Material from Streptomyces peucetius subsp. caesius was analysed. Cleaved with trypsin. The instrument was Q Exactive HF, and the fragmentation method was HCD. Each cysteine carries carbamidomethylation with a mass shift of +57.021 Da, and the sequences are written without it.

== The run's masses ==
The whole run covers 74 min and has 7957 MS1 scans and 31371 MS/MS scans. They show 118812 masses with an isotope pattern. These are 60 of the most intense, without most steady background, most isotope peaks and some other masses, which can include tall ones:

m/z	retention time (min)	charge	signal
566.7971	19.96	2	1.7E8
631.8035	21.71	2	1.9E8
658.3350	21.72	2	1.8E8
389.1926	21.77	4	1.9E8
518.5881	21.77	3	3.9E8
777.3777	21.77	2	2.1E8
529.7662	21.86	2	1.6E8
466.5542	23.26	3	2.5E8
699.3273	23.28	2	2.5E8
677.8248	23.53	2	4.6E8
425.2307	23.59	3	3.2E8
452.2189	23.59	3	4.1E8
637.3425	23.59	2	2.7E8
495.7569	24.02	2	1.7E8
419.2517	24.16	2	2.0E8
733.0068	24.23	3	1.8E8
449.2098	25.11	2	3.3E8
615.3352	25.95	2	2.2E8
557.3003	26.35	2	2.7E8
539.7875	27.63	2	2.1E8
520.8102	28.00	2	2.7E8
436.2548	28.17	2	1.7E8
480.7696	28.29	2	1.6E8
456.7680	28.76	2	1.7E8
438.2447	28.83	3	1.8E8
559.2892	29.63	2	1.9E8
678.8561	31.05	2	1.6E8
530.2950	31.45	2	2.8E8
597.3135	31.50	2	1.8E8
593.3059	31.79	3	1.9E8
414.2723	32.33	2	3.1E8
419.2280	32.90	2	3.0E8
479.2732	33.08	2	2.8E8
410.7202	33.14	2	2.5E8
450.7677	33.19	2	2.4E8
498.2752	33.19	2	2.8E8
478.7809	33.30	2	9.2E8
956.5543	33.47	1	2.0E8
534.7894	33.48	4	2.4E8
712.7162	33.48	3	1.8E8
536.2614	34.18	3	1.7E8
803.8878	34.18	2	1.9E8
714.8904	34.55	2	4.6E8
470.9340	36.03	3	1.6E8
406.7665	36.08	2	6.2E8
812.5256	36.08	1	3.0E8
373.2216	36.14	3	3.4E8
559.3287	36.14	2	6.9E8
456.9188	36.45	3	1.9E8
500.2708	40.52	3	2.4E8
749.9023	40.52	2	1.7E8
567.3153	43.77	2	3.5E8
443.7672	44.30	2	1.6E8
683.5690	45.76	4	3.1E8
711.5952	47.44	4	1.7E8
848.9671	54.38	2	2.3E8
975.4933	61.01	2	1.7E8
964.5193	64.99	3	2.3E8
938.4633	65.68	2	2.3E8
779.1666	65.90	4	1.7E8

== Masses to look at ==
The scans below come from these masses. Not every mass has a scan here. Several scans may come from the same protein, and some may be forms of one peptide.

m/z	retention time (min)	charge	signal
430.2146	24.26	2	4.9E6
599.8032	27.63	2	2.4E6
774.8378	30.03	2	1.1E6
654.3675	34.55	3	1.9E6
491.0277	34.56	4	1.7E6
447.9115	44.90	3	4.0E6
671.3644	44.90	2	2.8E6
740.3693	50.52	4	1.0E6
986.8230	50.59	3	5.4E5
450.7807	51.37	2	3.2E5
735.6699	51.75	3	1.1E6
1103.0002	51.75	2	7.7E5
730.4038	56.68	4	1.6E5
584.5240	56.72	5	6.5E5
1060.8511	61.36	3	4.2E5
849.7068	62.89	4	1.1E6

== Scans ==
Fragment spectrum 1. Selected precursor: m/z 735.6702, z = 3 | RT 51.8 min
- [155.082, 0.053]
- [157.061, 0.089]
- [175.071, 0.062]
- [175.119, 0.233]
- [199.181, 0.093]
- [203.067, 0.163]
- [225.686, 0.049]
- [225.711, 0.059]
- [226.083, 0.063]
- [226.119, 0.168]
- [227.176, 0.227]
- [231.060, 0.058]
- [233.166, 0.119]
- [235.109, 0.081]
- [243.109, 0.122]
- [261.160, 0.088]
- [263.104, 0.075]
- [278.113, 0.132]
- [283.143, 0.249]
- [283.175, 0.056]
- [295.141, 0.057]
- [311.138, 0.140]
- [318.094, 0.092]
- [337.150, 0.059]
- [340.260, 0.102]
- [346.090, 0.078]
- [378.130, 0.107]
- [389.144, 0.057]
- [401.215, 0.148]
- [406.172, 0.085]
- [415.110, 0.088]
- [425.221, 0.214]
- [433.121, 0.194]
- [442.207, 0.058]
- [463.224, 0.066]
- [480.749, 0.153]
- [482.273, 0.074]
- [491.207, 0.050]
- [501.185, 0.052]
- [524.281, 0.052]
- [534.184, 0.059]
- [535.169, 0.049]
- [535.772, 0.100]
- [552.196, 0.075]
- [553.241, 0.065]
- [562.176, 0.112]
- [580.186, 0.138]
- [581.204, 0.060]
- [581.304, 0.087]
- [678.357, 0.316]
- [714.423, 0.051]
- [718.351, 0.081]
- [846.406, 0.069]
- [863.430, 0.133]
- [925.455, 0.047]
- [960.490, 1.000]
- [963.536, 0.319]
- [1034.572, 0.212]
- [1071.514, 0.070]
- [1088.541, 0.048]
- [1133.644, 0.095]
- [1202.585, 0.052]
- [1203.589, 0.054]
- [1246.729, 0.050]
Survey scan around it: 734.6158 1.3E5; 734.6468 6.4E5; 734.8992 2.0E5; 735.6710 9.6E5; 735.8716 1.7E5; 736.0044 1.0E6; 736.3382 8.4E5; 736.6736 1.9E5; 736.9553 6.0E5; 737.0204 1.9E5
Fragment annotation:
960.490  y9
678.357  y6
283.143  int. FY-CO
175.119  y1
433.121  b4
226.119  int. QP
203.067  b2
480.749  y9(2+)
311.138  int. FY
580.186  b5
863.430  y8
278.113  int. YN
243.109  int. NQ
233.166  int. FI-CO
562.176  b5-H2O
378.130  int. DDF
535.772  y10-H2O(2+)
318.094  b3
415.110  b4-H2O
261.160  int. FI
581.304  y5
406.172  int. YNQ
235.109  int. DF-CO
718.351  y7-NH3
346.090  int. DDD
263.104  int. DF
552.196  a5
1071.514  y10-NH3
846.406  y8-NH3
553.241  int. FYNQ
175.071  a2
231.060  int. DD
1203.589  y11 iso1
155.082  int. GP
524.281  y4
1202.585  y11
1088.541  y10
Leading candidate: SDDDFIFYNQPQGPGVSYR
Chance of being right: 99%

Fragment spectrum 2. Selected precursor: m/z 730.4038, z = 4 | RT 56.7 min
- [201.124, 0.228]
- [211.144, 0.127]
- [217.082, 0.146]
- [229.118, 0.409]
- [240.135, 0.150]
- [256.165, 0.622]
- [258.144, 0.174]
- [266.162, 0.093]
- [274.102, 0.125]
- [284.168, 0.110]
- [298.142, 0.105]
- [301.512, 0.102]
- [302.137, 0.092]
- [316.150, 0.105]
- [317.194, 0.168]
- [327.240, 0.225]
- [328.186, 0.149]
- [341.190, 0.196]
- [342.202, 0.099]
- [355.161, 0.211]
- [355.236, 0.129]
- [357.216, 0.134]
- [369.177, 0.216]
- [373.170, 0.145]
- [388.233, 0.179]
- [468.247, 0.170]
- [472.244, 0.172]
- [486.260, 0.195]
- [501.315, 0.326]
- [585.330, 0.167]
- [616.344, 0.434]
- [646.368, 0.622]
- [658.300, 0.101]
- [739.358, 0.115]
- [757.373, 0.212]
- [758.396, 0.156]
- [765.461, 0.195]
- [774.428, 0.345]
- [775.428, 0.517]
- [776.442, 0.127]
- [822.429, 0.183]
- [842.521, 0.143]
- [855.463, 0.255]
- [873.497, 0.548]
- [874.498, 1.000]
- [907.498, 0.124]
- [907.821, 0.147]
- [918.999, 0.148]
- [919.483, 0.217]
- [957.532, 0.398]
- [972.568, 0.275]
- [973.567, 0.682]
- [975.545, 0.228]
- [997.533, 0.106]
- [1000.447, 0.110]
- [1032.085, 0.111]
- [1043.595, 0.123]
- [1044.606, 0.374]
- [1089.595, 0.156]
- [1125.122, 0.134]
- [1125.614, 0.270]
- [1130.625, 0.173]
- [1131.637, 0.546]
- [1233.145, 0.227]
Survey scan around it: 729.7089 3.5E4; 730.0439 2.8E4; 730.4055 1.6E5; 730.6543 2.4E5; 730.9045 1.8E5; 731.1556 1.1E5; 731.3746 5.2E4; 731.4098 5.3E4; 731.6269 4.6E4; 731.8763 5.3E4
Fragment annotation:
256.165  b3
1125.614  y20(2+) iso1
855.463  y23(3+)
975.545  y17(2+)
1233.145  b23(2+)
327.240  a4
341.190  y3
765.461  y7
822.429  b23(3+)
1089.595  y19(2+)
918.999  y16(2+)
1125.122  y20(2+)
355.236  b4
907.498  y25(3+)
1032.085  y18(2+)
284.168  y2
266.162  y2-H2O
Leading candidate: VVGVVSEADLLAKEELRDTEPTLIGHK
Chance of being right: 90%
Looks chimeric with: YAHGGATVTGDTVDLLDLAAAR (3+, m/z 729.71): y3 317.194, y4 388.233, y5 501.315, y6 616.344, b7 658.300

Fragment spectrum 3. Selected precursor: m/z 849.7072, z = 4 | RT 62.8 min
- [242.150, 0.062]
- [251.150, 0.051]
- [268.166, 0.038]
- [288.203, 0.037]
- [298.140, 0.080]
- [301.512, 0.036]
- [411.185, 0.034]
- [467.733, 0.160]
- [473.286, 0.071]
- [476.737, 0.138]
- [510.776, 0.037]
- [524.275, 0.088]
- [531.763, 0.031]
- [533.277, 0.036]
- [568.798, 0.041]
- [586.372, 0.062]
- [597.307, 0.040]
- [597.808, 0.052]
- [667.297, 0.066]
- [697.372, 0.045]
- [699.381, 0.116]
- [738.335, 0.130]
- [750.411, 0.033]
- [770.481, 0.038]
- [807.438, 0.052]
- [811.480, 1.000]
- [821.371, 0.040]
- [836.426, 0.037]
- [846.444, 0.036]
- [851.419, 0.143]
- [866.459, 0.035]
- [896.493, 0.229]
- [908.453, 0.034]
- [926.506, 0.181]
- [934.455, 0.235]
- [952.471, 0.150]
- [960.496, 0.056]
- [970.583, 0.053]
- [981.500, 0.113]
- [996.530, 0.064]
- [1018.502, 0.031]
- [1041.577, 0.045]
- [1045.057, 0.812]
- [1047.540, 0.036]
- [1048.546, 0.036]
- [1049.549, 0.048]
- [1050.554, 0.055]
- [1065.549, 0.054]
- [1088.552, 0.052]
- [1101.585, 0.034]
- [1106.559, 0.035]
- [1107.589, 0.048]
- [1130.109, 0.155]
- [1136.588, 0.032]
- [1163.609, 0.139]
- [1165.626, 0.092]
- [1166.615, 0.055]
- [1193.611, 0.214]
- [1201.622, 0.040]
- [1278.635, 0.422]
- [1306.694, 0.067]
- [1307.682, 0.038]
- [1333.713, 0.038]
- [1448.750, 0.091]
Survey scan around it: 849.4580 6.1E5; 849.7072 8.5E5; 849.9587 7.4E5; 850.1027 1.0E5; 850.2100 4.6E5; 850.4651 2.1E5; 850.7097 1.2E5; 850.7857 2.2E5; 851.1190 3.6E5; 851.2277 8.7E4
Fragment annotation:
811.480  y8
1045.057  y20(2+)
934.455  b8-H2O
896.493  y17(2+)
1193.611  b11
926.506  y9
467.733  b8-H2O(2+)
1130.109  y22(2+)
952.471  b8
851.419  b7
476.737  b8(2+)
738.335  b6
1165.626  y23(2+)
524.275  b9-H2O(2+)
298.140  int. PAE
473.286  y5
1306.694  b12
667.297  b5
996.530  y19(2+)
586.372  y6
242.150  int. QL
1050.554  b30(3+)
1065.549  b9
597.808  b11(2+) iso1
251.150  b2
568.798  b10(2+)
597.307  b11(2+)
268.166  int. GLP
533.277  b9(2+)
1048.546  b9-H2O iso1
1047.540  b9-H2O
411.185  b3
1136.588  b10
Leading candidate: LHCQQALTLAGLPAEPAVRDVLDDPQLGGLAR at M+1
Chance of being right: 99%

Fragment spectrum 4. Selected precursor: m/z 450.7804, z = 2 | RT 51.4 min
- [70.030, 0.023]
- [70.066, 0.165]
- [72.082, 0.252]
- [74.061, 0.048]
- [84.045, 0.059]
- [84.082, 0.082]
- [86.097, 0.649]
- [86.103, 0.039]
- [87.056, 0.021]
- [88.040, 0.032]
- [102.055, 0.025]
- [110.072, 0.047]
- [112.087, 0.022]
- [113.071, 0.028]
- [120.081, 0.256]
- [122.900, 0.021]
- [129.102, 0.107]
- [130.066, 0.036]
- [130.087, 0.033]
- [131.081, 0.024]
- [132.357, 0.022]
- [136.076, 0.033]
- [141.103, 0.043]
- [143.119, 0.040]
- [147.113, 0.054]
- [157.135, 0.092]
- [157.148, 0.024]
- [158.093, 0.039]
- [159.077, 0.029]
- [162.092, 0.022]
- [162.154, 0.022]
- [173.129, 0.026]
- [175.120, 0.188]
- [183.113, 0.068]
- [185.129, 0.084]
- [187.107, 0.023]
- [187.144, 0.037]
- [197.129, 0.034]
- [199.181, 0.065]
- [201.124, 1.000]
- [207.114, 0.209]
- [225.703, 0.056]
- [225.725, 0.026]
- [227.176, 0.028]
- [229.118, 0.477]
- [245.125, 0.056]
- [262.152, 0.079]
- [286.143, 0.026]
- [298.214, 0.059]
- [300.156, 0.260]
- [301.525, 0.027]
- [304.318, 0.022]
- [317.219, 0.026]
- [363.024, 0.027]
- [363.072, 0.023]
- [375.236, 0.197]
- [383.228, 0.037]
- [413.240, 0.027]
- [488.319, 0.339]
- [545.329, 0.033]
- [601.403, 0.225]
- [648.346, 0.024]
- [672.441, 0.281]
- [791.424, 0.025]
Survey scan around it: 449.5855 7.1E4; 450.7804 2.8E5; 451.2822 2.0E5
Fragment annotation:
201.124  a2
86.097  imm(L/I)
229.118  b2
488.319  y4
672.441  y6
300.156  b3
601.403  y5
375.236  y3
175.120  y1
157.135  int. LA-CO
185.129  int. LA
262.152  y2
199.181  int. LL-CO
298.214  int. LAL
245.125  y2-NH3
158.093  y1-NH3
88.040  a1
227.176  int. LL
413.240  b4
112.087  imm(R-NH3)
Leading candidate: DLALLISR
Chance of being right: 99%

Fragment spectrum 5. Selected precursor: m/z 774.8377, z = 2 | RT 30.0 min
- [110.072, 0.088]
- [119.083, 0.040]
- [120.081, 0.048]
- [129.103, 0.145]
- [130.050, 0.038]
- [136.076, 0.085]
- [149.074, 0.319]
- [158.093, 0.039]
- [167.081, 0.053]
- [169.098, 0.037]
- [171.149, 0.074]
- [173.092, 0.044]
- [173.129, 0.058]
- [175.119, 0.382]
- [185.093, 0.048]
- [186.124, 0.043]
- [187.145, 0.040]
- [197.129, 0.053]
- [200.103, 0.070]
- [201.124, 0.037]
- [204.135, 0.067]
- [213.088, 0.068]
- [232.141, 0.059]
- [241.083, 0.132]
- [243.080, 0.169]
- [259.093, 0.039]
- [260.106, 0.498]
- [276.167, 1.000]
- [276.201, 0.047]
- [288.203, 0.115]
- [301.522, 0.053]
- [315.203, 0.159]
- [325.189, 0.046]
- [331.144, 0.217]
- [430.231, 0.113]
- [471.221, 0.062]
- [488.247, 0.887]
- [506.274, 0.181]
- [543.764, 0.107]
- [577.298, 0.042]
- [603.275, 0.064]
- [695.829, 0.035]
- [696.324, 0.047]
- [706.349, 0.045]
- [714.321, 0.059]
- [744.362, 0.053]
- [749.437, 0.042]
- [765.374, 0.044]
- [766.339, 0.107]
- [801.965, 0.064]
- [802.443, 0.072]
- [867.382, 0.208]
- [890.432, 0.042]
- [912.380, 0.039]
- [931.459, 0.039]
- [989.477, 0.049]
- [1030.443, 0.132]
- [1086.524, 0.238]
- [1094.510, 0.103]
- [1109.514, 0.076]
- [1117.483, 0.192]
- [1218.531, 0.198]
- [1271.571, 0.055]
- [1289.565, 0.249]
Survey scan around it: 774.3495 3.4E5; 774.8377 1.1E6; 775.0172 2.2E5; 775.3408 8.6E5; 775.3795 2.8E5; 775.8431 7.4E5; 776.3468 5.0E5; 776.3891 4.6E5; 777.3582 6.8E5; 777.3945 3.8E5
Fragment annotation:
276.167  y2
488.247  y4
260.106  b2
175.119  y1
1289.565  y11
331.144  b3
867.382  y7
1218.531  y10
1117.483  y9
243.080  b2-NH3
1030.443  y8
766.339  y6
136.076  imm(Y)
200.103  int. QA
213.088  int. DP
603.275  y5
471.221  y4-NH3
185.093  int. DP-CO
173.092  int. AT
158.093  y1-NH3
Leading candidate: MQATSYTYDPDTR
Chance of being right: 99%

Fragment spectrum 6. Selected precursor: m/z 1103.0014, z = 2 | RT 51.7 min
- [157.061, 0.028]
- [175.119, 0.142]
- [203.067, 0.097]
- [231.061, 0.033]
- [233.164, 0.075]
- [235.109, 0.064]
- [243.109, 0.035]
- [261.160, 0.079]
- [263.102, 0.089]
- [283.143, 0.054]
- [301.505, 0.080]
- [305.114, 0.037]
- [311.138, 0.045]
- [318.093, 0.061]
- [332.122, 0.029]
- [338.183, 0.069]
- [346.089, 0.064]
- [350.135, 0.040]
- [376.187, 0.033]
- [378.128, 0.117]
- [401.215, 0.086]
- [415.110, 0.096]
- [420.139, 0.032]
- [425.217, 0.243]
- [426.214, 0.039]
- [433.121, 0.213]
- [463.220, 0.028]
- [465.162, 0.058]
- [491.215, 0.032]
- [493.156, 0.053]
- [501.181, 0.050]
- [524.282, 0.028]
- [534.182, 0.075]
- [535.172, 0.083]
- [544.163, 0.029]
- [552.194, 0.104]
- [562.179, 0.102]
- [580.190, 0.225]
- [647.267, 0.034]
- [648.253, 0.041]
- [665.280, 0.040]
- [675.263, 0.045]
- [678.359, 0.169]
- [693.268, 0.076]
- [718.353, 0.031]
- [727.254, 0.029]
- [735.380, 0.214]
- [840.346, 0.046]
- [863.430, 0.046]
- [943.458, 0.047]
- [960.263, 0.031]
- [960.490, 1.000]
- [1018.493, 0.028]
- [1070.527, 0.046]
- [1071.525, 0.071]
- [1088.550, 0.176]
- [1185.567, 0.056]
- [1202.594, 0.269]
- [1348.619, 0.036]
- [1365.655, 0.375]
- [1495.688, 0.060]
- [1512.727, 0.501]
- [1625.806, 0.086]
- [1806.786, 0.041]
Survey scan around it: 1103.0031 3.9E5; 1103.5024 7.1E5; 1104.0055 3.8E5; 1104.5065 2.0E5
Same neutral mass as scan 1, in a different charge state and at about the same time. Shared peaks include scan 1's b5, y1, y4, y6, y8, y9, y10 and y11.
Fragment annotation:
960.490  y9
1512.727  y13
1365.655  y12
1202.594  y11
425.217  y3
580.190  b5
735.380  y7
433.121  b4
1088.550  y10
678.359  y6
175.119  y1
378.128  int. DDF
552.194  a5
562.179  b5-H2O
203.067  b2
415.110  b4-H2O
263.102  int. DF
1625.806  y14
261.160  int. FI
693.268  b6
233.164  int. FI-CO
1071.525  y10-NH3
338.183  y2
346.089  int. DDD
235.109  int. DF-CO
318.093  b3
1495.688  y13-NH3
1185.567  y11-NH3
283.143  int. FY-CO
493.156  int. DDDF
943.458  y9-NH3
840.346  b7
863.430  y8
311.138  int. FY
675.263  b6-H2O
665.280  a6
1348.619  y12-NH3
243.109  int. NQ
231.061  int. DD
376.187  int. DFI
491.215  int. DDFI
718.353  y7-NH3
524.282  y4
Leading candidate: SDDDFIFYNQPQGPGVSYR
Chance of being right: 99%

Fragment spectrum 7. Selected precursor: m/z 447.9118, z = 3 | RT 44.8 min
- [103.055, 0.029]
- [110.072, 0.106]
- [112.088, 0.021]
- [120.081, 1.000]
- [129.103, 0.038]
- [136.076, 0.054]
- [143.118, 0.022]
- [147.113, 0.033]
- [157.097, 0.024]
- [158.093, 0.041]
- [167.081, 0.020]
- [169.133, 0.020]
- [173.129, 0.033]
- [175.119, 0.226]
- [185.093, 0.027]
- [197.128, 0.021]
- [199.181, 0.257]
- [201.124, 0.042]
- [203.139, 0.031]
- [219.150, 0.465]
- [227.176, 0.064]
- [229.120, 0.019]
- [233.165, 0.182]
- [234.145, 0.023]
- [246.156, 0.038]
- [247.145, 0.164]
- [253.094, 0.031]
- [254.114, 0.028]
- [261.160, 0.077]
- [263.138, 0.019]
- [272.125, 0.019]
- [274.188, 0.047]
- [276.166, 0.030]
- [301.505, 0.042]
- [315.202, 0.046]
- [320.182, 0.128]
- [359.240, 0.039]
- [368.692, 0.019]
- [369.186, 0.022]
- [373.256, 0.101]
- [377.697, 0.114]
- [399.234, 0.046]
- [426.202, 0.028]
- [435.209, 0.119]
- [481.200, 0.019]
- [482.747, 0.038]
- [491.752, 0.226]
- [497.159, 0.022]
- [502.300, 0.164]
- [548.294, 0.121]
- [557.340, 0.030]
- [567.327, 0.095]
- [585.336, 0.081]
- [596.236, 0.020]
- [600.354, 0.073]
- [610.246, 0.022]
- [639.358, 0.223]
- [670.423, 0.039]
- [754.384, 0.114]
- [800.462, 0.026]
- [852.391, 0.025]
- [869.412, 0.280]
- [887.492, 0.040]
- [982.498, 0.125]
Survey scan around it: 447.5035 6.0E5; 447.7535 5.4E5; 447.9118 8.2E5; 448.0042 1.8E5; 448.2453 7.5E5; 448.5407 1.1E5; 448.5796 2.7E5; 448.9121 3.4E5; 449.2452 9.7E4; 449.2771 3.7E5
Fragment annotation:
120.081  imm(F)
219.150  a2
869.412  y7
199.181  int. LL-CO
491.752  y8(2+)
175.119  y1
639.358  y5
233.165  int. FL-CO
247.145  b2
502.300  y4
320.182  y5(2+)
982.498  y8
548.294  y9(2+)
435.209  y7(2+)
377.697  y6(2+)
754.384  y6
110.072  imm(H)
373.256  y3
261.160  int. FL
227.176  int. LL
274.188  y2
201.124  int. LD-CO
158.093  y1-NH3
482.747  y8-H2O(2+)
253.094  int. DH
426.202  y7-H2O(2+)
852.391  y7-NH3
369.186  y6-NH3(2+)
112.088  imm(R-NH3)
229.120  int. LD
368.692  y6-H2O(2+)
Leading candidate: VFLLDDHEVVR
Chance of being right: 99%

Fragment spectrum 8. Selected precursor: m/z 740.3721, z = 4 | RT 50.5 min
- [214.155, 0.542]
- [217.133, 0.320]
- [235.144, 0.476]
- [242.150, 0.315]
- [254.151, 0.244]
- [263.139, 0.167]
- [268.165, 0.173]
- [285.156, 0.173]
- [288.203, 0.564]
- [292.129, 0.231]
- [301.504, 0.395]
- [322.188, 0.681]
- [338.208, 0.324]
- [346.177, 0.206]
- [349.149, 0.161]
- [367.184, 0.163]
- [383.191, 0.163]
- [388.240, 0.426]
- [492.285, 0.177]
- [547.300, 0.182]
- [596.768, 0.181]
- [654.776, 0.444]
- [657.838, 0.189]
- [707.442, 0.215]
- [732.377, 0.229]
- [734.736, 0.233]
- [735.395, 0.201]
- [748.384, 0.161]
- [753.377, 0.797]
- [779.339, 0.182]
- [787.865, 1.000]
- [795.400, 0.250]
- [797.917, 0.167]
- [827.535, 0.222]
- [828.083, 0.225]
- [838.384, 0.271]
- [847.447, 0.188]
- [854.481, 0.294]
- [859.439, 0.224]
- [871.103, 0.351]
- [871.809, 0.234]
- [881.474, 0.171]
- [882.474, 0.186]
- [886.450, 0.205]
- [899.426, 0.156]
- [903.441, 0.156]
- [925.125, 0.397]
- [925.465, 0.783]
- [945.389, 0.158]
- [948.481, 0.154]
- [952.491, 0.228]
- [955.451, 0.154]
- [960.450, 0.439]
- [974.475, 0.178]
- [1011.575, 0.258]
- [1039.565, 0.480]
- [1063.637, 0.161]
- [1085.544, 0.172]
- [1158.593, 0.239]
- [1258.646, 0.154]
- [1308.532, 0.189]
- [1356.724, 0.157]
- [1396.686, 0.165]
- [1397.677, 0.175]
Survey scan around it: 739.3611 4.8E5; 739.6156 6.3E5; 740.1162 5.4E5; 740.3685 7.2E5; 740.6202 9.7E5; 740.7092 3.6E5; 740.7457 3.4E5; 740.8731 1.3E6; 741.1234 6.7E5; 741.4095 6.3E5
Fragment annotation:
787.865  y14(2+)
925.465  y24(3+) iso1
1039.565  b9
960.450  y17(2+)
388.240  y3
925.125  y24(3+)
838.384  y15(2+)
1011.575  a9
254.151  int. PGV
732.377  b6
828.083  y22(3+)
346.177  int. PFT
547.300  int. YQVR
779.339  y14-NH3(2+)
596.768  y10(2+)
383.191  int. PGVE
367.184  y6(2+)
349.149  b3
Leading candidate: GQYQVRPPLPFTPGVEICGETEDGRR
Chance of being right: 90%

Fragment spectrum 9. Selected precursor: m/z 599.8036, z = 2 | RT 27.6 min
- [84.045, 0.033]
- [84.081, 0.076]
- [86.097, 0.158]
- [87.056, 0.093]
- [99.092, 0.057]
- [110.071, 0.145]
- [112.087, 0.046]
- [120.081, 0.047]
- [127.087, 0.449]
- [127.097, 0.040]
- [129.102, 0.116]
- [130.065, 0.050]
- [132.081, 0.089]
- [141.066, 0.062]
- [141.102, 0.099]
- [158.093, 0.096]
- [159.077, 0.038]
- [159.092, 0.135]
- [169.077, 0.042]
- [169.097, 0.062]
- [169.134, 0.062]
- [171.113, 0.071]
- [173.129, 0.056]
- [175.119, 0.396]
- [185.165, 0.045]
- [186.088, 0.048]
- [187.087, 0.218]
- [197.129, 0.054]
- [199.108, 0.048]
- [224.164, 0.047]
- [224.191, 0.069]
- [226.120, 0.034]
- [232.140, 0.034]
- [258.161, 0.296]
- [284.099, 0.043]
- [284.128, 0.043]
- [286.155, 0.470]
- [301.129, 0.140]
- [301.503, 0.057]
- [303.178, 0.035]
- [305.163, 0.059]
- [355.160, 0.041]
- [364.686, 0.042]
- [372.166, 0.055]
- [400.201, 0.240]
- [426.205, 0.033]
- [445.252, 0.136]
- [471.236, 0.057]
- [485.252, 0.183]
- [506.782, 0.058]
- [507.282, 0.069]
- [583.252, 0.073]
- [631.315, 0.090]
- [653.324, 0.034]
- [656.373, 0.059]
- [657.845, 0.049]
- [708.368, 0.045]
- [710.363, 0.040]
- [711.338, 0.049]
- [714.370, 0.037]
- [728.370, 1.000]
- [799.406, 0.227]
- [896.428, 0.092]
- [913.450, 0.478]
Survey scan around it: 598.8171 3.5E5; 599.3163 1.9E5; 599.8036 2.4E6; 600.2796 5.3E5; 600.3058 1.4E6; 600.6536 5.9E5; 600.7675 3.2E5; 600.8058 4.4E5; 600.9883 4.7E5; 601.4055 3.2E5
Fragment annotation:
728.370  y7
913.450  y9
286.155  b2
175.119  y1
258.161  a2
400.201  b3
799.406  y8
301.129  int. WN
445.252  y4
159.092  imm(W)
141.102  int. AP-CO
158.093  y1-NH3
87.056  imm(N)
896.428  b9
631.315  y6
169.097  int. AP
471.236  b4
372.166  int. WNA
711.338  y7-NH3
186.088  int. NA
112.087  imm(R-NH3)
364.686  y7(2+)
355.160  int. APGE
710.363  y7-H2O
303.178  y2
226.120  int. APG
84.045  imm(E-H2O)
Leading candidate: VWNAPGEAAQR
Chance of being right: 99%

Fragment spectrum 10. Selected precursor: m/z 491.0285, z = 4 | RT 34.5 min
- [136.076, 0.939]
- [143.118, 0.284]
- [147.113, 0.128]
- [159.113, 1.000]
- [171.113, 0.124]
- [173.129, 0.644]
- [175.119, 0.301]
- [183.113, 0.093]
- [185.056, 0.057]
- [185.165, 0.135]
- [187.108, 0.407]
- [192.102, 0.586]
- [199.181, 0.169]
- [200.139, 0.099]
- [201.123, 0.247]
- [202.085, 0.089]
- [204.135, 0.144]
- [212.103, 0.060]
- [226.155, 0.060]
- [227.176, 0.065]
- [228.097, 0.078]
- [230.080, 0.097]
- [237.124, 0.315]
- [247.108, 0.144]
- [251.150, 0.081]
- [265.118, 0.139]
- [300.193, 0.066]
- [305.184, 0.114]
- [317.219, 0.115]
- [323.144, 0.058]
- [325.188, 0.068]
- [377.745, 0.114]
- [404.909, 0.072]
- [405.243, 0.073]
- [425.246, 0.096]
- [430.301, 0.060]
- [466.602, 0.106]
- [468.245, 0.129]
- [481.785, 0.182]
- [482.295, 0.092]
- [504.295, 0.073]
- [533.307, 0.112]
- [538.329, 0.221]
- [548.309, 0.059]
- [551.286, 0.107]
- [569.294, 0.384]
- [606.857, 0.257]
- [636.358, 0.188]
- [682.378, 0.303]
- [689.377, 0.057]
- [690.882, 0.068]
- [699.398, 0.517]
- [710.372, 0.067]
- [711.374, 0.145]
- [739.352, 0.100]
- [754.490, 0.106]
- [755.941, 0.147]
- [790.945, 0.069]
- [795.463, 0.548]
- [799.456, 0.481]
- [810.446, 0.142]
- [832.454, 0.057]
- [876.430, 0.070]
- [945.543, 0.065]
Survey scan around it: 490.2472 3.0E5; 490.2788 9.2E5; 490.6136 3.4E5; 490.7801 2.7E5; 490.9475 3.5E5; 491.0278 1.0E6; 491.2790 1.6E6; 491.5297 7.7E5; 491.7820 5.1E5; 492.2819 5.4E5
Fragment annotation:
136.076  imm(Y)
699.398  y12(2+)
799.456  y14(2+)
237.124  a2
175.119  y1
606.857  y10(2+)
538.329  y9(2+)
636.358  y5
481.785  y8(2+)
755.941  y13(2+)
247.108  b2-H2O
265.118  b2
533.307  y14(3+)
466.602  y12(3+)
425.246  y7(2+)
504.295  y13(3+)
405.243  y10(3+) iso1
404.909  y10(3+)
790.945  y14-NH3(2+)
690.882  y12-NH3(2+)
300.193  int. VSI
945.543  y8-NH3
323.144  int. GQH
832.454  y7-NH3
Leading candidate: YTVSIGQHLLGRPHQVR
Chance of being right: 99%

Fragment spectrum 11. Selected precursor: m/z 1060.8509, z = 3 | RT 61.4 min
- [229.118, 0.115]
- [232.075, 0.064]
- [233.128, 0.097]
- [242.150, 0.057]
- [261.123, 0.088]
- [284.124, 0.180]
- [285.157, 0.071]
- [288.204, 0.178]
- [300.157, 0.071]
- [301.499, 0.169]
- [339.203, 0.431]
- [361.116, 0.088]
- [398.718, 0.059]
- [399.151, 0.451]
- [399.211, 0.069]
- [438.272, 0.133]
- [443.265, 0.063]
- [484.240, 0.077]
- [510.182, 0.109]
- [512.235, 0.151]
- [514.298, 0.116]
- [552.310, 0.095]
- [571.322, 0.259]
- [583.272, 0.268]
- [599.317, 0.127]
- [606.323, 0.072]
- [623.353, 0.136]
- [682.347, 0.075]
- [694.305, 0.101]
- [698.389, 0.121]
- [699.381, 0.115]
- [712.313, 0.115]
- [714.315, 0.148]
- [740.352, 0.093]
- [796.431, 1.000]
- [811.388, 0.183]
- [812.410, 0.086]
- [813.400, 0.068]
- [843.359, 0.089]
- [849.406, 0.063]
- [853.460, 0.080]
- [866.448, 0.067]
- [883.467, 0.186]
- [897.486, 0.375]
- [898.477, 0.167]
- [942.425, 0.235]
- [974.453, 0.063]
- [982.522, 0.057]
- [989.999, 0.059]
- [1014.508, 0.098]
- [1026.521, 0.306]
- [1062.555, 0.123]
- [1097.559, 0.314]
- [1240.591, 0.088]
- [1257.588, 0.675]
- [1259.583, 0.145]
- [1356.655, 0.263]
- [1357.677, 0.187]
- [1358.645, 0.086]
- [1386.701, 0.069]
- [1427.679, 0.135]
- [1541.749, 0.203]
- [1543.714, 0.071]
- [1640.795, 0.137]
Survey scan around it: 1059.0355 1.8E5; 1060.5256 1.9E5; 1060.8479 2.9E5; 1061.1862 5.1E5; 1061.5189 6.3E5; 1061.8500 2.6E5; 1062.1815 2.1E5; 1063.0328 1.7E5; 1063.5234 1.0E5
Fragment annotation:
796.431  y7
1257.588  y11
399.151  int. PDAD
339.203  int. PLQ
897.486  y8
1097.559  y10
1026.521  y9
583.272  int. PDADLA
1356.655  y12
571.322  y5
942.425  b9
1541.749  y14
811.388  b8
284.124  int. PDA
288.204  y2
512.235  b5
1640.795  y15
623.353  int. PLQVNA
1427.679  y13
438.272  int. PLQV
599.317  int. PYPLQ
698.389  int. PYPLQV
514.298  y4
699.381  y6
229.118  b2
233.128  int. PY-CO
552.310  int. PLQVN
740.352  b7
361.116  int. CAE
261.123  int. PY
484.240  a5
682.347  y6-NH3
300.157  int. ADL
285.157  int. VNA
232.075  int. CA
989.999  y18(2+)
398.718  y7(2+)
242.150  int. LQ
Leading candidate: VEPDADLAMPYPLQVNAVCAETPQGPELR
Chance of being right: 99%

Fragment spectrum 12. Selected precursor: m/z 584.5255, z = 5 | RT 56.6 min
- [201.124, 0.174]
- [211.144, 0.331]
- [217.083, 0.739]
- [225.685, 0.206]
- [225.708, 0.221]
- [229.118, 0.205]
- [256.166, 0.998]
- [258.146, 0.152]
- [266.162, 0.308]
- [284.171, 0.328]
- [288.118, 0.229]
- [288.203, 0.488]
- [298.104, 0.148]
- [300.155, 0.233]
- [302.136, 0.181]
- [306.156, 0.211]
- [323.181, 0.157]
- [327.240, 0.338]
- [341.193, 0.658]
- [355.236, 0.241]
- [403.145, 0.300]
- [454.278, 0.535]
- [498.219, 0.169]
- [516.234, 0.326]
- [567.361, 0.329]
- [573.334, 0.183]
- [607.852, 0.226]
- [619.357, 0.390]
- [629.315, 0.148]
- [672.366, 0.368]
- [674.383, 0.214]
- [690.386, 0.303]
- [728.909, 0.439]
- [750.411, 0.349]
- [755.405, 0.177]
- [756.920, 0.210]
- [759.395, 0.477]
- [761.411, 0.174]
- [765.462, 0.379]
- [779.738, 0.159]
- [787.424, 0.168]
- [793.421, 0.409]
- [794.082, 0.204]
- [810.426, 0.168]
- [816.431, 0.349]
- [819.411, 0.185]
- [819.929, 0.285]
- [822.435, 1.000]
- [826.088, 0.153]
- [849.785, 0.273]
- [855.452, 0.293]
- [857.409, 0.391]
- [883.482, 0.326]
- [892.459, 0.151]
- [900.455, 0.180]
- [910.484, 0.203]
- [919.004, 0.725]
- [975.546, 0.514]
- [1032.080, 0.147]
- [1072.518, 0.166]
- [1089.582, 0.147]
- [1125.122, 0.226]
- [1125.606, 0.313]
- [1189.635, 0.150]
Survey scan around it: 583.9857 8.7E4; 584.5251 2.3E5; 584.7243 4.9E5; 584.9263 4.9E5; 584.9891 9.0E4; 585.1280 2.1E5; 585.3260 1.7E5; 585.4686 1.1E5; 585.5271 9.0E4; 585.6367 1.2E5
Same neutral mass as scan 2, at another charge and at about the same time. Shared peaks include scan 2's y3, y7, y16(2+), y17(2+), y18(2+), y19(2+), y20(2+) and y23(3+).
Fragment annotation:
822.435  b23(3+)
256.166  b3
217.083  int. SE
919.004  y16(2+)
341.193  y3
454.278  y4
975.546  y17(2+)
793.421  y21(3+)
619.357  int. PTLIGH
765.462  y7
750.411  y20(3+)
327.240  a4
567.361  y5
284.171  y2
883.482  y15(2+)
266.162  y2-H2O
690.386  y12(2+)
403.145  int. SEAD
855.452  y23(3+)
355.236  b4
300.155  int. ADL
288.118  int. SEA
1125.122  y20(2+)
229.118  int. DL
910.484  y16-NH3(2+)
201.124  int. DL-CO
761.411  b15-H2O(2+)
810.426  y14-H2O(2+)
323.181  y3-H2O
258.146  int. KE
1189.635  y21(2+)
1032.080  y18(2+)
1089.582  y19(2+)
Leading candidate: VVGVVSEADLLAKEELRDTEPTLIGHK
Chance of being right: 99%

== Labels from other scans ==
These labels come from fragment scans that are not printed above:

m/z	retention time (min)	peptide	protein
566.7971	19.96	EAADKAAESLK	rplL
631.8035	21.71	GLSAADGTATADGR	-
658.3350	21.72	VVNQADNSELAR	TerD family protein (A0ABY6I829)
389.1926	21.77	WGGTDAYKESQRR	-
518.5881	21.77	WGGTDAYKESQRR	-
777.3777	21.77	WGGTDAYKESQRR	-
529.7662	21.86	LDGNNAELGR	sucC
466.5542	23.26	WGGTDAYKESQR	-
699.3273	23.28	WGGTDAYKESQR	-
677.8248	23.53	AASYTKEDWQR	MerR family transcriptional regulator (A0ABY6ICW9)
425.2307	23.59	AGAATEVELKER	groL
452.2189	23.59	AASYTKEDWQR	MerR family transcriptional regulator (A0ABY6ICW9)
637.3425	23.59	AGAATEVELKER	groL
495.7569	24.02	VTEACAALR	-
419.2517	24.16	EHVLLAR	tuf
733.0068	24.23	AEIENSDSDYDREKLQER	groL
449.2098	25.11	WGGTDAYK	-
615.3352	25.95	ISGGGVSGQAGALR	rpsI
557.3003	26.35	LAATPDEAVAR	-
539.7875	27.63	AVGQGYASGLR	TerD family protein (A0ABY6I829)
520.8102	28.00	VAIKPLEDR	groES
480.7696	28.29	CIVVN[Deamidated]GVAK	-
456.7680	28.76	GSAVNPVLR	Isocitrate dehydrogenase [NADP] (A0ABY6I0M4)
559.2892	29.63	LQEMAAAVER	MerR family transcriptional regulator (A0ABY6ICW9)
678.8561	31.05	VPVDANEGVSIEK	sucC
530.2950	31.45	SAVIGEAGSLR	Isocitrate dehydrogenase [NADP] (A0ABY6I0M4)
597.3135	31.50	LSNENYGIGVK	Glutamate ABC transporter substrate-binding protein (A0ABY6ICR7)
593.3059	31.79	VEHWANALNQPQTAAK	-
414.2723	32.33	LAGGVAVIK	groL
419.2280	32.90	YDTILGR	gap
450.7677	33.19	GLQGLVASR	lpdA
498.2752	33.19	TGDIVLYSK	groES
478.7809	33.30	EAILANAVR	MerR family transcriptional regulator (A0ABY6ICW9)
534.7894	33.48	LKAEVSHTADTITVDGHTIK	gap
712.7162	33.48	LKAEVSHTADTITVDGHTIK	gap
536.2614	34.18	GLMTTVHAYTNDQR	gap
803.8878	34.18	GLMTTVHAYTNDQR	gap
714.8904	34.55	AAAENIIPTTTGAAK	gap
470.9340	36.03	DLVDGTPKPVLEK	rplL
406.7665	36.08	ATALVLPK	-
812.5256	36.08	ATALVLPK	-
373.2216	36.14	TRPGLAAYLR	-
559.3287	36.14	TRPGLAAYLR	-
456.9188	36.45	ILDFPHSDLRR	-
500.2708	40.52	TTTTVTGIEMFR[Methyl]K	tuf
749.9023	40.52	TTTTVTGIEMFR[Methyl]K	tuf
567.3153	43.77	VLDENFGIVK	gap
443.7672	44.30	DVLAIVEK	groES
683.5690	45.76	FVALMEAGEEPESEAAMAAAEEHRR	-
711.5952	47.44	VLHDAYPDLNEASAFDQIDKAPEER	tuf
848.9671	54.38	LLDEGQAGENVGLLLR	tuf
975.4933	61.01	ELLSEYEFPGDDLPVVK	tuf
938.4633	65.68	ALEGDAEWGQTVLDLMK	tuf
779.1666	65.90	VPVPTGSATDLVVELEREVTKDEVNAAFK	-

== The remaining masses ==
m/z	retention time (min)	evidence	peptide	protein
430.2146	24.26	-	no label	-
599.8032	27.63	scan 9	VWNAPGEAAQR	-
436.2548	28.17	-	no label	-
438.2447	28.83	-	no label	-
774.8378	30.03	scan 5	MQATSYTYDPDTR	-
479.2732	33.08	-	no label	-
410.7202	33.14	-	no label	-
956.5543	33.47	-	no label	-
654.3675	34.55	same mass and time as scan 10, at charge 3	YTVSIGQHLLGRPHQVR	-
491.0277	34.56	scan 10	YTVSIGQHLLGRPHQVR	-
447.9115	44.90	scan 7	VFLLDDHEVVR	-
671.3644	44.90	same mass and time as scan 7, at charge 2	VFLLDDHEVVR	-
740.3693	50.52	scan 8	GQYQVRPPLPFTPGVEICGETEDGRR	-
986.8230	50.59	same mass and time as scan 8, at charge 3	GQYQVRPPLPFTPGVEICGETEDGRR	-
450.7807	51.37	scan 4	DLALLISR	-
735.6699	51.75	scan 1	SDDDFIFYNQPQGPGVSYR	-
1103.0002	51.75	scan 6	SDDDFIFYNQPQGPGVSYR	-
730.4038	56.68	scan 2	VVGVVSEADLLAKEELRDTEPTLIGHK	-
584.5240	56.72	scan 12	VVGVVSEADLLAKEELRDTEPTLIGHK	-
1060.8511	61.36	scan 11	VEPDADLAMPYPLQVNAVCAETPQGPELR	-
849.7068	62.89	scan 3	LHCQQALTLAGLPAEPAVRDVLDDPQLGGLAR at M+1	-
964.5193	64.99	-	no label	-